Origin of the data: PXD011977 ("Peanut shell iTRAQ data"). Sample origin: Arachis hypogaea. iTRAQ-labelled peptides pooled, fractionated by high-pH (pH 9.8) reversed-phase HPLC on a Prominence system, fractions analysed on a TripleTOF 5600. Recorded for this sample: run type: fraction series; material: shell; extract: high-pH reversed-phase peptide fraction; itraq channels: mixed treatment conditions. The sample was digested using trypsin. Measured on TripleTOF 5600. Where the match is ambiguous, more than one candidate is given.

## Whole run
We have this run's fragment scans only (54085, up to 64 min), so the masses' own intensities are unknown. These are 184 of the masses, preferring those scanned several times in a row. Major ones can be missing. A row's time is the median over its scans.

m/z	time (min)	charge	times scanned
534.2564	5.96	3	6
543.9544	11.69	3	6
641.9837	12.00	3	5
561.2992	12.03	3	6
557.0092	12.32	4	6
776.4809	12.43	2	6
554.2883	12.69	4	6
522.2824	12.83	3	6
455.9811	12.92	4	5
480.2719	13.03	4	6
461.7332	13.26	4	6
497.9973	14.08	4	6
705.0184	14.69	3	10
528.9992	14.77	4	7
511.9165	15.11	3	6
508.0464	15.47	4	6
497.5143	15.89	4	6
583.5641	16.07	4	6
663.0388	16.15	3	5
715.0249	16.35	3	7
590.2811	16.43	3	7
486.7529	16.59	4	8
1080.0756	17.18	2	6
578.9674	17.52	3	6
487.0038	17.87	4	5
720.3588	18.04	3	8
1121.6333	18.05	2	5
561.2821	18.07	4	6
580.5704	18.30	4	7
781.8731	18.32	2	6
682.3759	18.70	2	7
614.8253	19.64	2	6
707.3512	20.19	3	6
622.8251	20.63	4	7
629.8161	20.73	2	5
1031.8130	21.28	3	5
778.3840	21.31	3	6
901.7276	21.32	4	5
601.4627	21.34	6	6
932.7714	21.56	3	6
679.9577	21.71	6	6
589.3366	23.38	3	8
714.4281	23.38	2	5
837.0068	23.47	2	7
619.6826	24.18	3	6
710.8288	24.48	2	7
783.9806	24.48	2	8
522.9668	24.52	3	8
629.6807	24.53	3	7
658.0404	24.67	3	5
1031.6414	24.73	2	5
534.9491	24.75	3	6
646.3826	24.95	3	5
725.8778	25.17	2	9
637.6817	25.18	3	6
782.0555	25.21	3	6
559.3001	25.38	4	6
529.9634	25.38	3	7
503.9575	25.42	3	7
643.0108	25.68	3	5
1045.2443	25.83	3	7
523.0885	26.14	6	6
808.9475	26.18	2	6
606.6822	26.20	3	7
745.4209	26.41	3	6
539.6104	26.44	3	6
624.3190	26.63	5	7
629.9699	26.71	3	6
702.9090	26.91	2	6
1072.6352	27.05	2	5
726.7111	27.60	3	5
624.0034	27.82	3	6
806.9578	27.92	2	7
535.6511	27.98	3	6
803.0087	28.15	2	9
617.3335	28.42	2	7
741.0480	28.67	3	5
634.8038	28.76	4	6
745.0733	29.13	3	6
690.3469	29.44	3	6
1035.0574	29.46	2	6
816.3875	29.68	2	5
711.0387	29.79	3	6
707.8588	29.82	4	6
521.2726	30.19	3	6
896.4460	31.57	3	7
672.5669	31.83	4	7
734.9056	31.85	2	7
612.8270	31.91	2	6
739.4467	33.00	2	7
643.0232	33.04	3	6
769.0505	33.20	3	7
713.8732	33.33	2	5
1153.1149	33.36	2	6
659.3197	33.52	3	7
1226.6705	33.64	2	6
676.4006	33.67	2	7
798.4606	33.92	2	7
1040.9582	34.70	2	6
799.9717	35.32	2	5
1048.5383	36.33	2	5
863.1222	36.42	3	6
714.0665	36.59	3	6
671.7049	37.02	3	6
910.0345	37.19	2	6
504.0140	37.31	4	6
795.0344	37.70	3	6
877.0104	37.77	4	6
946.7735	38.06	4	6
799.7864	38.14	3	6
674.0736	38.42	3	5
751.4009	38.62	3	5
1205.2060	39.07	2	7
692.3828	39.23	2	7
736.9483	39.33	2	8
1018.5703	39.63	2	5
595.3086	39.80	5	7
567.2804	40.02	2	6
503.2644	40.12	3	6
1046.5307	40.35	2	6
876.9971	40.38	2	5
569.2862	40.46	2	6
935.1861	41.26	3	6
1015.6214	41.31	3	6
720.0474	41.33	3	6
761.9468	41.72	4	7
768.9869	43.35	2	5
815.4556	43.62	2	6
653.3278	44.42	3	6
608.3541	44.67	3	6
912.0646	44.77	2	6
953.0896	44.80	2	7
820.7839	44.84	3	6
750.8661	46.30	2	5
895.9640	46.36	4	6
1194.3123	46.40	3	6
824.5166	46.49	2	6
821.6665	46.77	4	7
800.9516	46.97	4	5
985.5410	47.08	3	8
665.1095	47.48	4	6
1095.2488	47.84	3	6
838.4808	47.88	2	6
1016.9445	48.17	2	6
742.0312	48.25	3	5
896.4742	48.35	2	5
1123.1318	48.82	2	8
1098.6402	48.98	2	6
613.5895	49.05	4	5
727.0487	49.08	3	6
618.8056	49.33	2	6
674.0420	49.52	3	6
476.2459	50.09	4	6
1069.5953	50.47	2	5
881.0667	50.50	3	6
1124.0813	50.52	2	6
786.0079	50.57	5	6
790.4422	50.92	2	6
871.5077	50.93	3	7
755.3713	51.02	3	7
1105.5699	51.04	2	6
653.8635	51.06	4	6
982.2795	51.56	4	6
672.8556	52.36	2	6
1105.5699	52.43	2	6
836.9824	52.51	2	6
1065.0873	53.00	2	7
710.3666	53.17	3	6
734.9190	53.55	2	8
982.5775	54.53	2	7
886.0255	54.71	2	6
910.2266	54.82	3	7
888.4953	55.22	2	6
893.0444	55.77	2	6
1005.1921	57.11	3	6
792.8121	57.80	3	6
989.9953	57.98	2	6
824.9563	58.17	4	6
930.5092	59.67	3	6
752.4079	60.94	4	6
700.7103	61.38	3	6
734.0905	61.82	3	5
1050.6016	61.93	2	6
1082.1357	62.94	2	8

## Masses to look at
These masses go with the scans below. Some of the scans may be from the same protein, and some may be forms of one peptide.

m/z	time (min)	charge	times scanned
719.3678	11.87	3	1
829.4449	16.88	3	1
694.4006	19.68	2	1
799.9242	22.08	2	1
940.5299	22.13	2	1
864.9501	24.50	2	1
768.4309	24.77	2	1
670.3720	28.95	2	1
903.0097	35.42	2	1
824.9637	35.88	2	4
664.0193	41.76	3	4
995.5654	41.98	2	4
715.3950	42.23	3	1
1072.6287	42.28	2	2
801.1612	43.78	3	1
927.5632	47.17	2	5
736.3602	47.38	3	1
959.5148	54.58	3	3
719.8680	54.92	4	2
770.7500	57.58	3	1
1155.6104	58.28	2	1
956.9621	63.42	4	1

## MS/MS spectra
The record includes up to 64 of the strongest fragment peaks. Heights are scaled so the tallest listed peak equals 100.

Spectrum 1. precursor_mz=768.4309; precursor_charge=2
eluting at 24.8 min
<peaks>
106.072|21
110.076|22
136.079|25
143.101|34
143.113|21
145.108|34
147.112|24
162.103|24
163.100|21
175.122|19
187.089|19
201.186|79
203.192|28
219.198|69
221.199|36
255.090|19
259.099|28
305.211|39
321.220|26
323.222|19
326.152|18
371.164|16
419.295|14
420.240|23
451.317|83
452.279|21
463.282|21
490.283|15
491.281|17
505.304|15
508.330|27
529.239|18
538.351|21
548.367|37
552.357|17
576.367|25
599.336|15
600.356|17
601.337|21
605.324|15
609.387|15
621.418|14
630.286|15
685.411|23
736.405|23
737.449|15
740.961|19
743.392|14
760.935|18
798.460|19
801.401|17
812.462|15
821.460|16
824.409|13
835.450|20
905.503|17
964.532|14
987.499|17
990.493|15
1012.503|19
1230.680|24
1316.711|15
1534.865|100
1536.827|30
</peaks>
Candidates: no peptide assigned

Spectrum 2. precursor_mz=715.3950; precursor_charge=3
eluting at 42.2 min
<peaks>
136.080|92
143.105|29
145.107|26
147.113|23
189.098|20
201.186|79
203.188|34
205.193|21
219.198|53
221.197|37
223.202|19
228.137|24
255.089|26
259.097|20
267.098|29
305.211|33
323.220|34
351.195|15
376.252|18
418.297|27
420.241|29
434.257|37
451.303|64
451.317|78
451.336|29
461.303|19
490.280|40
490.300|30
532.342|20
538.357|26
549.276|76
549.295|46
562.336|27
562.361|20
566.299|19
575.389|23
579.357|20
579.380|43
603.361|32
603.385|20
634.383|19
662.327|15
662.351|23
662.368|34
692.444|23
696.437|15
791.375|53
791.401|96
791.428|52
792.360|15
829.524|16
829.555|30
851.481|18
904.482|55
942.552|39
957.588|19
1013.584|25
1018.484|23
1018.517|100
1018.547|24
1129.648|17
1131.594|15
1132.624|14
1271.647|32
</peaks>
Candidates:
  [+304.2054]-EDIELNLASYLQK[+304.2054]: very strong, 99%
Source protein: Chalcone isomerase domain-containing protein (Ahy_B06g079980, A0A444YGX3)
Ions assigned:
451.317	y1
579.380	y2
942.552	y5
1013.584	y6
434.257	b1
549.276	b2
662.368	b3
791.401	b4
904.482	b5
1018.547	b6
562.361	y2-NH3
634.383	a3
305.211	cleaved tag

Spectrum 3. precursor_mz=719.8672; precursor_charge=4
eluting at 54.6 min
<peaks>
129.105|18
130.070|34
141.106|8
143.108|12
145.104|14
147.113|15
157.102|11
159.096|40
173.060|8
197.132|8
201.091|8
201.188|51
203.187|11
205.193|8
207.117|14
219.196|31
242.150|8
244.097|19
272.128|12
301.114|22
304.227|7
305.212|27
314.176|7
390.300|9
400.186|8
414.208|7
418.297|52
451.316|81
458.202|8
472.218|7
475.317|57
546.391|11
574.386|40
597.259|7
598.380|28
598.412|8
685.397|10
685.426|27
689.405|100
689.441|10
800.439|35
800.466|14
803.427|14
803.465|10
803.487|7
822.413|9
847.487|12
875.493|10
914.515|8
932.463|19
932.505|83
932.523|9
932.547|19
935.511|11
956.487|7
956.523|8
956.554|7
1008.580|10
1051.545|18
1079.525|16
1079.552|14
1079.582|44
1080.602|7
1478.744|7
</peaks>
Candidates:
  [+304.2054]-LGVDWGFVGDQLEAEGVDSFK[+304.2054]: very strong, 99%
Source protein: Uncharacterized protein (Ahy_A04g017076, A0A445D9V9)
Ions assigned:
451.316	y1
598.380	y2
685.426	y3
800.439	y4
956.523	y6
418.297	b1
475.317	b2
574.386	b3
689.405	b4
875.493	b5
932.505	b6
1079.582	b7
1478.744	b11
914.515	b6-H2O
390.300	a1
546.391	a3
242.150	internal QL
301.114	internal GDQ
458.202	internal GVDW
305.212	cleaved tag

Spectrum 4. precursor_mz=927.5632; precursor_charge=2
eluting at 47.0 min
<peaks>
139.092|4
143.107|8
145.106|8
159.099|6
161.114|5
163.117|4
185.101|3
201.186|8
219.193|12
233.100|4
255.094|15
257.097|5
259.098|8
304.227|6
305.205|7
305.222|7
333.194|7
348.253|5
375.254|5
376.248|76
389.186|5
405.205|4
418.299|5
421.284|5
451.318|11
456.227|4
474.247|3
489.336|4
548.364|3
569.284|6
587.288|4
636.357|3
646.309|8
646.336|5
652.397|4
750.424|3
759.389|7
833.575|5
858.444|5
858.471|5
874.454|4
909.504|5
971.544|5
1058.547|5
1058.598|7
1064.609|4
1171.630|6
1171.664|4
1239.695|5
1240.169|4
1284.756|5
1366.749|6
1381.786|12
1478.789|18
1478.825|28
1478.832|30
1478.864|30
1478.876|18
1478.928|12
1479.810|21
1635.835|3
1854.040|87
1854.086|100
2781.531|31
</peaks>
Candidates:
  [+304.2054]-APPILSLVLPSETGR: very strong, 99%
Source protein: pyridoxal kinase (Ahy_A06g028685, A0A445CRE7)
Ions assigned:
333.194	y3
646.309	y6
759.389	y7
858.471	y8
971.544	y9
1058.598	y10
1171.664	y11
1284.756	y12
1381.786	y13
1478.864	y14
376.248	b1
348.253	a1
1854.086	precursor

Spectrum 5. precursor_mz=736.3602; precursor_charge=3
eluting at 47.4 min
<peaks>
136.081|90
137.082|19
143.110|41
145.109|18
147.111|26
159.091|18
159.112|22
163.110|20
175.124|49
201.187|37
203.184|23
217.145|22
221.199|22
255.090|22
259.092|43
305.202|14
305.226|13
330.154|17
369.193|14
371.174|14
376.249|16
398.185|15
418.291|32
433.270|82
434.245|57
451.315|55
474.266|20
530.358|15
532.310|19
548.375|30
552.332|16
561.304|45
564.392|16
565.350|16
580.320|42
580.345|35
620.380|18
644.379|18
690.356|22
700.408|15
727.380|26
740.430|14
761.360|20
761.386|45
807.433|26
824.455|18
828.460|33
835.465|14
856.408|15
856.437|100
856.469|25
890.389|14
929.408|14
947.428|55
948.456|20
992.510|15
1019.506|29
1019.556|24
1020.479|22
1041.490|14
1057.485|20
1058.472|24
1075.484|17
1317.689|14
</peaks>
Candidates:
  [+304.2054]-QFFEYLQGEAESGLER: very strong, 99%
Source protein: RBR-type E3 ubiquitin transferase (Ahy_A08g039060, A0A445BVK9)
Ions assigned:
474.266	y4
561.304	y5
761.386	y7
947.428	y9
1075.484	y10
433.270	b1
580.345	b2
856.437	b4
1019.506	b5
1317.689	b8
1057.485	y10-H2O
1058.472	y10-NH3

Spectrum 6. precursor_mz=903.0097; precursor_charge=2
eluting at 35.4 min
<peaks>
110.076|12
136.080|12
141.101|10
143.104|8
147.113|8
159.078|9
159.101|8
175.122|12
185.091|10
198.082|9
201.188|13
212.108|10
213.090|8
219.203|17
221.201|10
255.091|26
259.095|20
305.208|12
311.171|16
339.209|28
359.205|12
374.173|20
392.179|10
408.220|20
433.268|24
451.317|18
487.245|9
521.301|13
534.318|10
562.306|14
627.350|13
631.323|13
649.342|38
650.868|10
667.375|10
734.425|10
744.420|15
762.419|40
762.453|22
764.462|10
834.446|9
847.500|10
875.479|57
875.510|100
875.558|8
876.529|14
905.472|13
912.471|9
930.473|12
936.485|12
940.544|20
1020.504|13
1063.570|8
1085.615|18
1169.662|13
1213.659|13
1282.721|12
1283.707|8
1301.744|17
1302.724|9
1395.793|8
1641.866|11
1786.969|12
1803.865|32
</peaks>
Candidates:
  [+304.2054]-QESILPLQSLQTGS: strong, 90%
Source protein: AAA+ ATPase domain-containing protein (Ahy_A07g032903, A0A445C7Y3)
Ions assigned:
392.179	y4
930.473	y9
433.268	b1
562.306	b2
649.342	b3
762.419	b4
875.510	b5
374.173	y4-H2O
487.245	y5-H2O
912.471	y9-H2O
631.323	b3-H2O
744.420	b4-H2O
1282.721	b9-H2O
1283.707	b9-NH3
1395.793	b10-H2O
534.318	a2
734.425	a4
667.375	internal PLQSLQ

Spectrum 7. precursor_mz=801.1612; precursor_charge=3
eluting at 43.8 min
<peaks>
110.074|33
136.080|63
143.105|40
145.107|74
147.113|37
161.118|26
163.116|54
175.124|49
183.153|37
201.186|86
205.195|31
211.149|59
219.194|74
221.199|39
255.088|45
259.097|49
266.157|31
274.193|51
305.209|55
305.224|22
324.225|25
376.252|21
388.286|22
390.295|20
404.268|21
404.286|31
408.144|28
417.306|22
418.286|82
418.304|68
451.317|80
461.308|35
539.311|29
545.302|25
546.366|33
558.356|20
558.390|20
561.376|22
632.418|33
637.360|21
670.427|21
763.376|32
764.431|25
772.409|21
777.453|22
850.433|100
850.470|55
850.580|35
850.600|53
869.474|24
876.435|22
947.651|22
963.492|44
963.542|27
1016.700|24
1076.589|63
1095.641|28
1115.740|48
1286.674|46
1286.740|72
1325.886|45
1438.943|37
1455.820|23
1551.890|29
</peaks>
Candidates:
  [+304.2054]-IK[+304.2054]PPAPLLISFAAAEVR: very strong, 99%
Source protein: Amidase domain-containing protein (Ahy_B10g100801, A0A444WXX6)
Ions assigned:
545.302	y5
850.433	y8
963.542	y9
1076.589	y10
1286.740	y12
1551.890	y15
418.304	b1
850.600	b2
947.651	b3
1115.740	b5
1325.886	b7
1438.943	b8
390.295	a1

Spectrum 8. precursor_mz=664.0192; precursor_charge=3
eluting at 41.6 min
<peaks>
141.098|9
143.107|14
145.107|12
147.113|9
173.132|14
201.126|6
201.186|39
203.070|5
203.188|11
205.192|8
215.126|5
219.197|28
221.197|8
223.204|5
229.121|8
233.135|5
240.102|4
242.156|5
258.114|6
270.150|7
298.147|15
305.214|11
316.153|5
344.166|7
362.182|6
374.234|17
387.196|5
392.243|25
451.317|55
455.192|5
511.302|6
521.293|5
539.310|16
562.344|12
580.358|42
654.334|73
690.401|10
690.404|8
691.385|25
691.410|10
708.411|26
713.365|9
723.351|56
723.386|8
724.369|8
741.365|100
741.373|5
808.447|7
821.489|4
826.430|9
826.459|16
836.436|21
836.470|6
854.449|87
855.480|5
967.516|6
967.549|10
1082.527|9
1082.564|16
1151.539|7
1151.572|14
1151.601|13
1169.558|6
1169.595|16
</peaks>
Candidates:
  [+304.2054]-SFDSLLDSLQEK[+304.2054]: very strong, 99%
Source protein: Uncharacterized protein (Ahy_A04g017076, A0A445D9V9)
Ions assigned:
451.317	y1
580.358	y2
708.411	y3
821.489	y4
392.243	b1
539.310	b2
654.334	b3
741.373	b4
854.449	b5
967.549	b6
1082.564	b7
1169.595	b8
562.344	y2-H2O
690.404	y3-H2O
691.385	y3-NH3
521.293	b2-H2O
723.351	b4-H2O
836.436	b5-H2O
1151.601	b8-H2O
826.459	a5

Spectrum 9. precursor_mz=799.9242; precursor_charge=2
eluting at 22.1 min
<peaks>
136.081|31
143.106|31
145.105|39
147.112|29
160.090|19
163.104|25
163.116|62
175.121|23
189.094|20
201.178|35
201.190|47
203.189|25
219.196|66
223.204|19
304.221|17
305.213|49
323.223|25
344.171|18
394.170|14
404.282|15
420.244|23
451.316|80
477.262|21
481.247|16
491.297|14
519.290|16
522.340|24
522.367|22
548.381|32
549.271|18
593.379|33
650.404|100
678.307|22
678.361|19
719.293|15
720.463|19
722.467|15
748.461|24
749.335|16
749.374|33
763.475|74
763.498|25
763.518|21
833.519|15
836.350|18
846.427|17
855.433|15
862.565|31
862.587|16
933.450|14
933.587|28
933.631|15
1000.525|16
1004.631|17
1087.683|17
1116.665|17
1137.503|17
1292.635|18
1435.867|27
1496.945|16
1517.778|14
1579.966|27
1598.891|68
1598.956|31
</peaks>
Candidates:
  FDMGGSAAVLGAAK[+304.2054]: strong, 90%
Source protein: Cytosol aminopeptidase domain-containing protein (Ahy_A01g001368, A0A445EN18)
Ions assigned:
451.316	y1
522.340	y2
593.379	y3
650.404	y4
763.498	y5
862.565	y6
933.587	y7
1004.631	y8
836.350	b9
719.293	b8-H2O

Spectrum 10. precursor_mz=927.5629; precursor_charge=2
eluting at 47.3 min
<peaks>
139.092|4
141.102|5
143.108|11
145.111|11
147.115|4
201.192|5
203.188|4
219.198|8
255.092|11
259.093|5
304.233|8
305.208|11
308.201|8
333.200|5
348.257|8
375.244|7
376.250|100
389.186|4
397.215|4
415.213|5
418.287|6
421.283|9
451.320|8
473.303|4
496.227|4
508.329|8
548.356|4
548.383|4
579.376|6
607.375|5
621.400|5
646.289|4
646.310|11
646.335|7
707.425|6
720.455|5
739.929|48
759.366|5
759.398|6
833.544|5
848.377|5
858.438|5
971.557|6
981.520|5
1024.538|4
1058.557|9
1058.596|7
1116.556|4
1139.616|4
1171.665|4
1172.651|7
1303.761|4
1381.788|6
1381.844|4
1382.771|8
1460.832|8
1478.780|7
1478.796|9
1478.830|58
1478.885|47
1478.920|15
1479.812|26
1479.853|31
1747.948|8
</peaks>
The same precursor as scan 4 and at about the same time. Recurring here: that scan's b1, y6, y7, y9, y10, y11, y13 and y14.
Candidates:
  [+304.2054]-APPILSLVLPSETGR: very strong, 99%
Source protein: pyridoxal kinase (Ahy_A06g028685, A0A445CRE7)
Ions assigned:
646.310	y6
759.398	y7
971.557	y9
1058.596	y10
1171.665	y11
1381.788	y13
1478.885	y14
739.929	y14²⁺
376.250	b1
473.303	b2
1460.832	y14-H2O
348.257	a1
421.283	internal PPIL
621.400	internal PPILSL

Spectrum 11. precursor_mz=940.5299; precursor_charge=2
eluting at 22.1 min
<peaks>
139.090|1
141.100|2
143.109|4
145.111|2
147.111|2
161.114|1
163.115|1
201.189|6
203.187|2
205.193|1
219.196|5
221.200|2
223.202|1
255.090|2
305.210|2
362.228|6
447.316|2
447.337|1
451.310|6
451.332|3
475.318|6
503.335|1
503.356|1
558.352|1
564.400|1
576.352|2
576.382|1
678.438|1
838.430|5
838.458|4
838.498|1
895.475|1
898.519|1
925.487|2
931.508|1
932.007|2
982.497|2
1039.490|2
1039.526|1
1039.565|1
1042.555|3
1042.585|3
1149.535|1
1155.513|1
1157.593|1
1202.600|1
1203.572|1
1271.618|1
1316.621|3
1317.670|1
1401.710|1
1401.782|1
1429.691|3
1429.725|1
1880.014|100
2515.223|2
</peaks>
Candidates:
  [+304.2054]-GLTFDSGGYNIK[+304.2054]: very strong, 99%
Source protein: Cytosol aminopeptidase domain-containing protein (Ahy_A01g001368, A0A445EN18)
Ions assigned:
451.310	y1
564.400	y2
678.438	y3
898.519	y5
1042.585	y7
1157.593	y8
362.228	b1
475.318	b2
576.352	b3
838.458	b5
925.487	b6
982.497	b7
1039.526	b8
1202.600	b9
1316.621	b10
1429.725	b11
558.352	b3-H2O
447.316	a2
1401.710	a11
931.508	precursor-H2O²⁺
932.007	precursor-NH3²⁺
1880.014	precursor
305.210	cleaved tag

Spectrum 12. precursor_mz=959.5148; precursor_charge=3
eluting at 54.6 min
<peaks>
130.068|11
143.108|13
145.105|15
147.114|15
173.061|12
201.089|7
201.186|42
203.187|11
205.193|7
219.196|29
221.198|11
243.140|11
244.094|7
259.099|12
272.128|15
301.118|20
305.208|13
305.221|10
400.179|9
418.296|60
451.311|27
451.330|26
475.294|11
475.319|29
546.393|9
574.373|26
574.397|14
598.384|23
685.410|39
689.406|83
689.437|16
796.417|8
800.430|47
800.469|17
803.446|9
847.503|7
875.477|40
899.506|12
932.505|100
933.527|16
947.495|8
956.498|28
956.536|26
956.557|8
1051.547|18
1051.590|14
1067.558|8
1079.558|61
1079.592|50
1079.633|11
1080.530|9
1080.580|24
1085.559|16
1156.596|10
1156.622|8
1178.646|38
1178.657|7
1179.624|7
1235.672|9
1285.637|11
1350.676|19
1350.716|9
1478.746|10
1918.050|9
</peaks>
The same neutral mass as scan 3, at another charge and at about the same time. The peaks in common include that scan's b6, b7, b11, y1, y2, y3, y4 and y6.
Candidates:
  [+304.2054]-LGVDWGFVGDQLEAEGVDSFK[+304.2054]: very strong, 99%
Source protein: Uncharacterized protein (Ahy_A04g017076, A0A445D9V9)
Ions assigned:
451.311	y1
598.384	y2
685.410	y3
800.430	y4
899.506	y5
956.536	y6
1085.559	y7
1156.622	y8
1285.637	y9
418.296	b1
475.319	b2
574.397	b3
689.406	b4
875.477	b5
932.505	b6
1079.592	b7
1178.646	b8
1235.672	b9
1350.716	b10
1478.746	b11
1067.558	y7-H2O
546.393	a3
400.179	internal VGDQ
305.208	cleaved tag

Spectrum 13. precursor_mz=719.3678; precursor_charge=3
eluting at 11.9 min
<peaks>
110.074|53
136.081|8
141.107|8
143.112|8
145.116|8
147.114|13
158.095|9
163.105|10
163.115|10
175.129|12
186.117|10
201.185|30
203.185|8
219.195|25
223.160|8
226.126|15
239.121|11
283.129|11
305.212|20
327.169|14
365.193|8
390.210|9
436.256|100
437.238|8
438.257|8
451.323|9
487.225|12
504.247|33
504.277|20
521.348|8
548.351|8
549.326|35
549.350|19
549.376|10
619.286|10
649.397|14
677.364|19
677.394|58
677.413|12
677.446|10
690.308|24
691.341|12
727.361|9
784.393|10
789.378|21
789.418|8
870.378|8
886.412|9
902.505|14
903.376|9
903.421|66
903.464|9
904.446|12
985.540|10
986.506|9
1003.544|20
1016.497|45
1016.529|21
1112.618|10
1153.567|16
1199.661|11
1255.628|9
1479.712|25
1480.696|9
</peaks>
Candidates:
  [+304.2054]-MIQPQTHLNVADNSGAR: very strong, 99%
Source protein: Small ribosomal subunit protein uS8c (Ahy_B03g067009, A0A445A5K5)
Ions assigned:
390.210	y4
504.247	y5
619.286	y6
690.308	y7
789.378	y8
903.421	y9
1016.497	y10
1153.567	y11
1479.712	y14
436.256	b1
549.326	b2
677.394	b3
902.505	b5
1003.544	b6
158.095	y1-NH3
487.225	y5-NH3
886.412	y9-NH3
985.540	b6-H2O
986.506	b6-NH3
521.348	a2
649.397	a3
365.193	internal HLN
110.074	imm(H)
305.212	cleaved tag

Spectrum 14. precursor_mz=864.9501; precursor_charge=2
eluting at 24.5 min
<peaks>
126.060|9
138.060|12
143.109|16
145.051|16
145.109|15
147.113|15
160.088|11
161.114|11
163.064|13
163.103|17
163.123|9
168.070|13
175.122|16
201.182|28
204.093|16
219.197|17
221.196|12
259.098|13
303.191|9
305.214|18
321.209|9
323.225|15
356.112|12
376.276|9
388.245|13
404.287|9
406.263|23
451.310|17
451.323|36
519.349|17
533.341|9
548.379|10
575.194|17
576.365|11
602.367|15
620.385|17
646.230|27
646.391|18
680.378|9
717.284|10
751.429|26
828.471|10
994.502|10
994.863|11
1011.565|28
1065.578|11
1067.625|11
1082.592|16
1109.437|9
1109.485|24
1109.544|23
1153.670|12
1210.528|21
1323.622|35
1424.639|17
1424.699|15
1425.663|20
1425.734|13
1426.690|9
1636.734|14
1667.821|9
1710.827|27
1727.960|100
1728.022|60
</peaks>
Candidates:
  [+304.2054]-TLTPFGFQNEDR: strong, 90%
Source protein: Probable glutamyl endopeptidase, chloroplastic (Ahy_A06g027117, A0A445CMP0)
Ions assigned:
175.122	y1
1109.485	y9
1210.528	y10
1323.622	y11
406.263	b1
519.349	b2
620.385	b3
602.367	b3-H2O

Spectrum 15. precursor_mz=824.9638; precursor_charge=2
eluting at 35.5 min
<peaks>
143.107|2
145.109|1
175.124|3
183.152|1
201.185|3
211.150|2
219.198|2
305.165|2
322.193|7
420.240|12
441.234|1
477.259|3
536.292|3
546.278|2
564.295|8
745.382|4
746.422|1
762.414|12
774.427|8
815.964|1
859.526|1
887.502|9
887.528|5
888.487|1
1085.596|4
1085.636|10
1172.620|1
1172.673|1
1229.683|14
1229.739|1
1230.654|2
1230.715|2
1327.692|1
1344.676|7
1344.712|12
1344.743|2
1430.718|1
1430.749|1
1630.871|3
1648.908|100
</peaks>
Candidates:
  [+304.2054]-DGSPLIPLTEFR: very strong, 99%
Source protein: UspA domain-containing protein (Ahy_A04g019444, A0A445DFY6)
Ions assigned:
322.193	y2
762.414	y6
1085.636	y9
1172.673	y10
1229.683	y11
420.240	b1
477.259	b2
564.295	b3
774.427	b5
887.502	b6
305.165	y2-NH3
745.382	y6-NH3
546.278	b3-H2O
536.292	a3
815.964	precursor-H2O²⁺
441.234	internal PLTE

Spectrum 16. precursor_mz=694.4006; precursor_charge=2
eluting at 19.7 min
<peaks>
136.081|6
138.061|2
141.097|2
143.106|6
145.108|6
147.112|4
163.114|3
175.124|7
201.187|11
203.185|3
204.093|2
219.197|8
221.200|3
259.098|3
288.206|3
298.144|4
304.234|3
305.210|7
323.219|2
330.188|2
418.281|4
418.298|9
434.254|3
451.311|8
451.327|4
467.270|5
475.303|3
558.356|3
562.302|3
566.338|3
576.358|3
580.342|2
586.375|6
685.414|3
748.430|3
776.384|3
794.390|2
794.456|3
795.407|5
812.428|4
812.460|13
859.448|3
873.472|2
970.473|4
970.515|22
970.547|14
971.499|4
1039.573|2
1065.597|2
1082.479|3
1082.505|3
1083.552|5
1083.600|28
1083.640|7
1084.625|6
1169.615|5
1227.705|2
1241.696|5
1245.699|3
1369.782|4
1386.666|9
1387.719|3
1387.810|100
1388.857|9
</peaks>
Candidates:
  [+304.2054]-IGTPEALNLR: strong, 90%
Source protein: Uncharacterized protein (Ahy_A04g017076, A0A445D9V9)
Ions assigned:
288.206	y2
586.375	y5
812.460	y7
970.547	y9
418.298	b1
576.358	b3
794.456	y7-H2O
558.356	b3-H2O
1083.600	b8-NH3
685.414	precursor-H2O²⁺

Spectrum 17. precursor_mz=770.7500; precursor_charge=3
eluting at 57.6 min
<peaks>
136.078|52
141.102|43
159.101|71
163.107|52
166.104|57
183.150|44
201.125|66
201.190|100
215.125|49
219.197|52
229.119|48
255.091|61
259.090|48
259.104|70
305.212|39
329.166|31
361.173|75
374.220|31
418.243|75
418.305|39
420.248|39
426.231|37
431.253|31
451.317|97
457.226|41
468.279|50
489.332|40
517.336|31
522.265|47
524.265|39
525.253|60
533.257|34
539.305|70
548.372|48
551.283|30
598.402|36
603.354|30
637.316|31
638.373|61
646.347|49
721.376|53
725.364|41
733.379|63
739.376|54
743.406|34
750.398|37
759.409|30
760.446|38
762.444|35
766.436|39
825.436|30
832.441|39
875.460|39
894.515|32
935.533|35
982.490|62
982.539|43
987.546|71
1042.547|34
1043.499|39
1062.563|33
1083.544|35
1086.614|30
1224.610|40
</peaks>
Candidates:
  [+304.2054]-YAVQTDIEVLDLLDTAAR: very strong, 99%
Source protein: UspA domain-containing protein (Ahy_A04g019444, A0A445DFY6)
Ions assigned:
159.101	y3²⁺
418.243	y4
533.257	y5
646.347	y6
987.546	y9
1086.614	y10
468.279	b1
539.305	b2
638.373	b3
766.436	b4
457.226	internal DIEV
136.078	imm(Y)
305.212	cleaved tag

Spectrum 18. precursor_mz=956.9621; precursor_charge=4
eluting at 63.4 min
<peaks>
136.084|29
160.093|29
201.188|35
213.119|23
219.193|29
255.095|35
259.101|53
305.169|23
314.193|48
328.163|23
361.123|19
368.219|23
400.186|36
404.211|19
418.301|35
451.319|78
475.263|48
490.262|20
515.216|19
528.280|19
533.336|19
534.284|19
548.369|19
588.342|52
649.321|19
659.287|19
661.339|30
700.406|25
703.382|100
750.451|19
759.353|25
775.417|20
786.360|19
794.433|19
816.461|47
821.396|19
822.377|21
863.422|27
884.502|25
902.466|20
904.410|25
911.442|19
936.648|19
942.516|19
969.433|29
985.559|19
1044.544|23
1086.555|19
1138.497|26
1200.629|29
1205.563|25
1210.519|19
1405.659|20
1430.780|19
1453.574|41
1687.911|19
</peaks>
Candidates: none found

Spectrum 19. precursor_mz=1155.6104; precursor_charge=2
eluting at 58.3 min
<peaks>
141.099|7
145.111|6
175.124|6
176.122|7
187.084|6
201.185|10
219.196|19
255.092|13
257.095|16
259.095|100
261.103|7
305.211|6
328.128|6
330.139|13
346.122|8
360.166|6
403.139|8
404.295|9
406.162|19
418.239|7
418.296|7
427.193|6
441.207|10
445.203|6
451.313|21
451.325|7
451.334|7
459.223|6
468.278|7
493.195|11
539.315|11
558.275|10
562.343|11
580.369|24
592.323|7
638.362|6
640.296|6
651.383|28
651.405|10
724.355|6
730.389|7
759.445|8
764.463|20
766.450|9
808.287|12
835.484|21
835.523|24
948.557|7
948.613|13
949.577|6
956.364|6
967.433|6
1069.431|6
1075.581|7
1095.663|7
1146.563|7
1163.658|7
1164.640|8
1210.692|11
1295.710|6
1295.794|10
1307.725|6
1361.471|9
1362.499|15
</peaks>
Same neutral mass as scan 17, at another charge. Shared peaks include scan 17's b1, b2, b4 and y4.
Candidates:
  [+304.2054]-YAVQTDIEVLDLLDTAAR: strong, 90%
Source protein: UspA domain-containing protein (Ahy_A04g019444, A0A445DFY6)
Ions assigned:
418.239	y4
759.445	y7
468.278	b1
539.315	b2
766.450	b4

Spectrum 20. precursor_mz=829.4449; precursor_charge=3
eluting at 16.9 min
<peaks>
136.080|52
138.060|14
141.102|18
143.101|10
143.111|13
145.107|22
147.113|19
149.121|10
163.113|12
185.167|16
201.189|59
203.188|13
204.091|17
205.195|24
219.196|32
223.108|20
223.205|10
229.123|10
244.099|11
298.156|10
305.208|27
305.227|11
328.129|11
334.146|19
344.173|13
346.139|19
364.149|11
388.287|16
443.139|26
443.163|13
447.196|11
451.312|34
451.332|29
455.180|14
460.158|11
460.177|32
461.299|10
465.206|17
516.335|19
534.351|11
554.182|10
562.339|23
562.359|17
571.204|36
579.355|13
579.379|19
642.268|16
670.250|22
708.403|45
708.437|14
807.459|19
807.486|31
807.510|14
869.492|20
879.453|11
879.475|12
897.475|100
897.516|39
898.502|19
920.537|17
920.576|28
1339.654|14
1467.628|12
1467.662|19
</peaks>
Candidates:
  [+42.0106]-ASYTK[+304.2054]PDDDQVLVEQK[+304.2054]: very strong, 99%
Source protein: 3-hydroxyisobutyryl-CoA hydrolase (Ahy_A09g045894, A0A445BND1)
Ions assigned:
451.312	y1
579.379	y2
807.486	y4
920.576	y5
708.403	y13³⁺
364.149	b3
465.206	b4
897.516	b5
1339.654	b9
1467.662	b10
562.359	y2-NH3
346.139	b3-H2O
879.475	b5-H2O

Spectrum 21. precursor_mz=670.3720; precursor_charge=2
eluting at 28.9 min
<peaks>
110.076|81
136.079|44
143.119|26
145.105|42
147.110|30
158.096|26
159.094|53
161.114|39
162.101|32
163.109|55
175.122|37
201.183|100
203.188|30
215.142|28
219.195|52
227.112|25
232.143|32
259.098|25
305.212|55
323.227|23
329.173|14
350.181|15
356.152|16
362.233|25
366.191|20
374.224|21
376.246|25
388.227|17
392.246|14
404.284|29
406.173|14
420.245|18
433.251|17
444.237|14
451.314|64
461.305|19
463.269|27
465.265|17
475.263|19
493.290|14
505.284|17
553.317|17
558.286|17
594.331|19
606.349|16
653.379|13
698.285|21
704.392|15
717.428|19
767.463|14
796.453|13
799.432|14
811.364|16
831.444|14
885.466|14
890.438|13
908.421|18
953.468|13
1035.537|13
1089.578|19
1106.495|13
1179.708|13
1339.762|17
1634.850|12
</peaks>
Candidates: no confident match

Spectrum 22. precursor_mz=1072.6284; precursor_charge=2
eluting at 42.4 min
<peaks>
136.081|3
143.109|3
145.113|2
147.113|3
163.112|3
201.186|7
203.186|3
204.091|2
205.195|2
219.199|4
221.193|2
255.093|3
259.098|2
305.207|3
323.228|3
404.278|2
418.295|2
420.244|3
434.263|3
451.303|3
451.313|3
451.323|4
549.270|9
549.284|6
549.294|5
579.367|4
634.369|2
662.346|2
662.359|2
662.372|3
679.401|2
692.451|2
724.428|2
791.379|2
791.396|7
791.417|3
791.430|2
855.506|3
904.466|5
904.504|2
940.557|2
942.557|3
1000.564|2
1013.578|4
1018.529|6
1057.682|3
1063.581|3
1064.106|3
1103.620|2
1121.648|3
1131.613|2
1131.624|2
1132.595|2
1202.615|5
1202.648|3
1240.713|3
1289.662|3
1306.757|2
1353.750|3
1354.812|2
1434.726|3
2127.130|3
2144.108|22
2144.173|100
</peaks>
The same neutral mass as scan 2, in a different charge state and at about the same time. Recurring here: that scan's b2, b3, b4, b6, y1, y2, y5 and y6.
Candidates:
  [+304.2054]-EDIELNLASYLQK[+304.2054]: very strong, 99%
Source protein: Chalcone isomerase domain-containing protein (Ahy_B06g079980, A0A444YGX3)
Ions assigned:
451.313	y1
579.367	y2
692.451	y3
942.557	y5
1013.578	y6
1240.713	y8
434.263	b1
549.284	b2
662.372	b3
791.417	b4
904.504	b5
1018.529	b6
1131.624	b7
1202.648	b8
1434.726	b10-H2O
634.369	a3
1103.620	a7
1063.581	precursor-H2O²⁺
1064.106	precursor-NH3²⁺

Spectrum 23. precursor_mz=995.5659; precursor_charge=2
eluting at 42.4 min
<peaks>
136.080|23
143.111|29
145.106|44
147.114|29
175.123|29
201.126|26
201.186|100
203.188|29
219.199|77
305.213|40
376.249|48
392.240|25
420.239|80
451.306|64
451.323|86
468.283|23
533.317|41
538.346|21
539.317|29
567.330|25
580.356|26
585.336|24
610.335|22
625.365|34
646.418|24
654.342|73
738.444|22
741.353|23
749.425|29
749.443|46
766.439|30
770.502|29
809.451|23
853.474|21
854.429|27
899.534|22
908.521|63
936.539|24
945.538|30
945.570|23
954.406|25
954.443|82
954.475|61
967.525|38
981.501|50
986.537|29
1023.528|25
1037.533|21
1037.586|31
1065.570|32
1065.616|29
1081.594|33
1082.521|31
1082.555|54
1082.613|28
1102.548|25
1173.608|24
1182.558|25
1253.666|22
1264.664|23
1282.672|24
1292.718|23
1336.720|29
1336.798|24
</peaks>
The same neutral mass as scan 8, at another charge. Shared peaks include scan 8's b1, b2, b3, b7, y1 and y2.
Candidates:
  [+304.2054]-SFDSLLDSLQEK[+304.2054]: very strong, 99%
Source protein: Uncharacterized protein (Ahy_A04g017076, A0A445D9V9)
Ions assigned:
451.323	y1
580.356	y2
908.521	y5
625.365	y8²⁺
392.240	b1
539.317	b2
654.342	b3
741.353	b4
967.525	b6
1082.555	b7
1282.672	b9
1264.664	b9-H2O
986.537	precursor-H2O²⁺
305.213	cleaved tag

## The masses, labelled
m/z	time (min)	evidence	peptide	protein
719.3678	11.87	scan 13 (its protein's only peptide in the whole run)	[+304.2054]-MIQPQTHLNVADNSGAR	Small ribosomal subunit protein uS8c (A0A445A5K5) (rests on one peptide)
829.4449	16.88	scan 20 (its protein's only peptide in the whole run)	[+42.0106]-ASYTK[+304.2054]PDDDQVLVEQK[+304.2054]	3-hydroxyisobutyryl-CoA hydrolase (A0A445BND1) (rests on one peptide)
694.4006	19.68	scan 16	[+304.2054]-IGTPEALNLR	Uncharacterized protein (A0A445D9V9)
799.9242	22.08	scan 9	FDMGGSAAVLGAAK[+304.2054]	Cytosol aminopeptidase domain-containing protein (A0A445EN18)
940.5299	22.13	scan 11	[+304.2054]-GLTFDSGGYNIK[+304.2054]	Cytosol aminopeptidase domain-containing protein (A0A445EN18)
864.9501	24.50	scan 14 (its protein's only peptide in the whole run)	[+304.2054]-TLTPFGFQNEDR	Probable glutamyl endopeptidase, chloroplastic (A0A445CMP0) (rests on one peptide)
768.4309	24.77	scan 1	not assigned	-
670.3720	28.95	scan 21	not assigned	-
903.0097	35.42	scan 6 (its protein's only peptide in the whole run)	[+304.2054]-QESILPLQSLQTGS	AAA+ ATPase domain-containing protein (A0A445C7Y3) (rests on one peptide)
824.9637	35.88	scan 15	[+304.2054]-DGSPLIPLTEFR	UspA domain-containing protein (A0A445DFY6)
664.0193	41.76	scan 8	[+304.2054]-SFDSLLDSLQEK[+304.2054]	Uncharacterized protein (A0A445D9V9)
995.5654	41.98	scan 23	[+304.2054]-SFDSLLDSLQEK[+304.2054]	Uncharacterized protein (A0A445D9V9)
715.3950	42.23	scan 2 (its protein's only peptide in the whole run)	[+304.2054]-EDIELNLASYLQK[+304.2054]	Chalcone isomerase domain-containing protein (A0A444YGX3) (rests on one peptide)
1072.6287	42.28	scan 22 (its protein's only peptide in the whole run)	[+304.2054]-EDIELNLASYLQK[+304.2054]	Chalcone isomerase domain-containing protein (A0A444YGX3) (rests on one peptide)
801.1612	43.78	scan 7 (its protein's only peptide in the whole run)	[+304.2054]-IK[+304.2054]PPAPLLISFAAAEVR	Amidase domain-containing protein (A0A444WXX6) (rests on one peptide)
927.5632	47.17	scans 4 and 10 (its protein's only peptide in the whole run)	[+304.2054]-APPILSLVLPSETGR	pyridoxal kinase (A0A445CRE7) (rests on one peptide)
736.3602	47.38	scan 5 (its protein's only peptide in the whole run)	[+304.2054]-QFFEYLQGEAESGLER	RBR-type E3 ubiquitin transferase (A0A445BVK9) (rests on one peptide)
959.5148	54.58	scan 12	[+304.2054]-LGVDWGFVGDQLEAEGVDSFK[+304.2054]	Uncharacterized protein (A0A445D9V9)
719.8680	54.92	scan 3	[+304.2054]-LGVDWGFVGDQLEAEGVDSFK[+304.2054]	Uncharacterized protein (A0A445D9V9)
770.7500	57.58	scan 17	[+304.2054]-YAVQTDIEVLDLLDTAAR	UspA domain-containing protein (A0A445DFY6)
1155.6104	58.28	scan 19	[+304.2054]-YAVQTDIEVLDLLDTAAR	UspA domain-containing protein (A0A445DFY6)
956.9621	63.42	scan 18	not assigned	-

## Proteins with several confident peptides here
- Scans 3, 8, 12, 16 and 23: 3 peptides of Uncharacterized protein (Ahy_A04g017076, A0A445D9V9). These scans cover residues 284-293, 395-415 and 417-428 of its 436 residues.
- Scans 9 and 11: 2 peptides of Cytosol aminopeptidase domain-containing protein (Ahy_A01g001368, A0A445EN18). These scans cover residues 344-355 and 367-380 of its 576 residues.
- Scans 15, 17 and 19: 2 peptides of UspA domain-containing protein (Ahy_A04g019444, A0A445DFY6). These scans cover residues 56-67 and 75-92 of its 163 residues.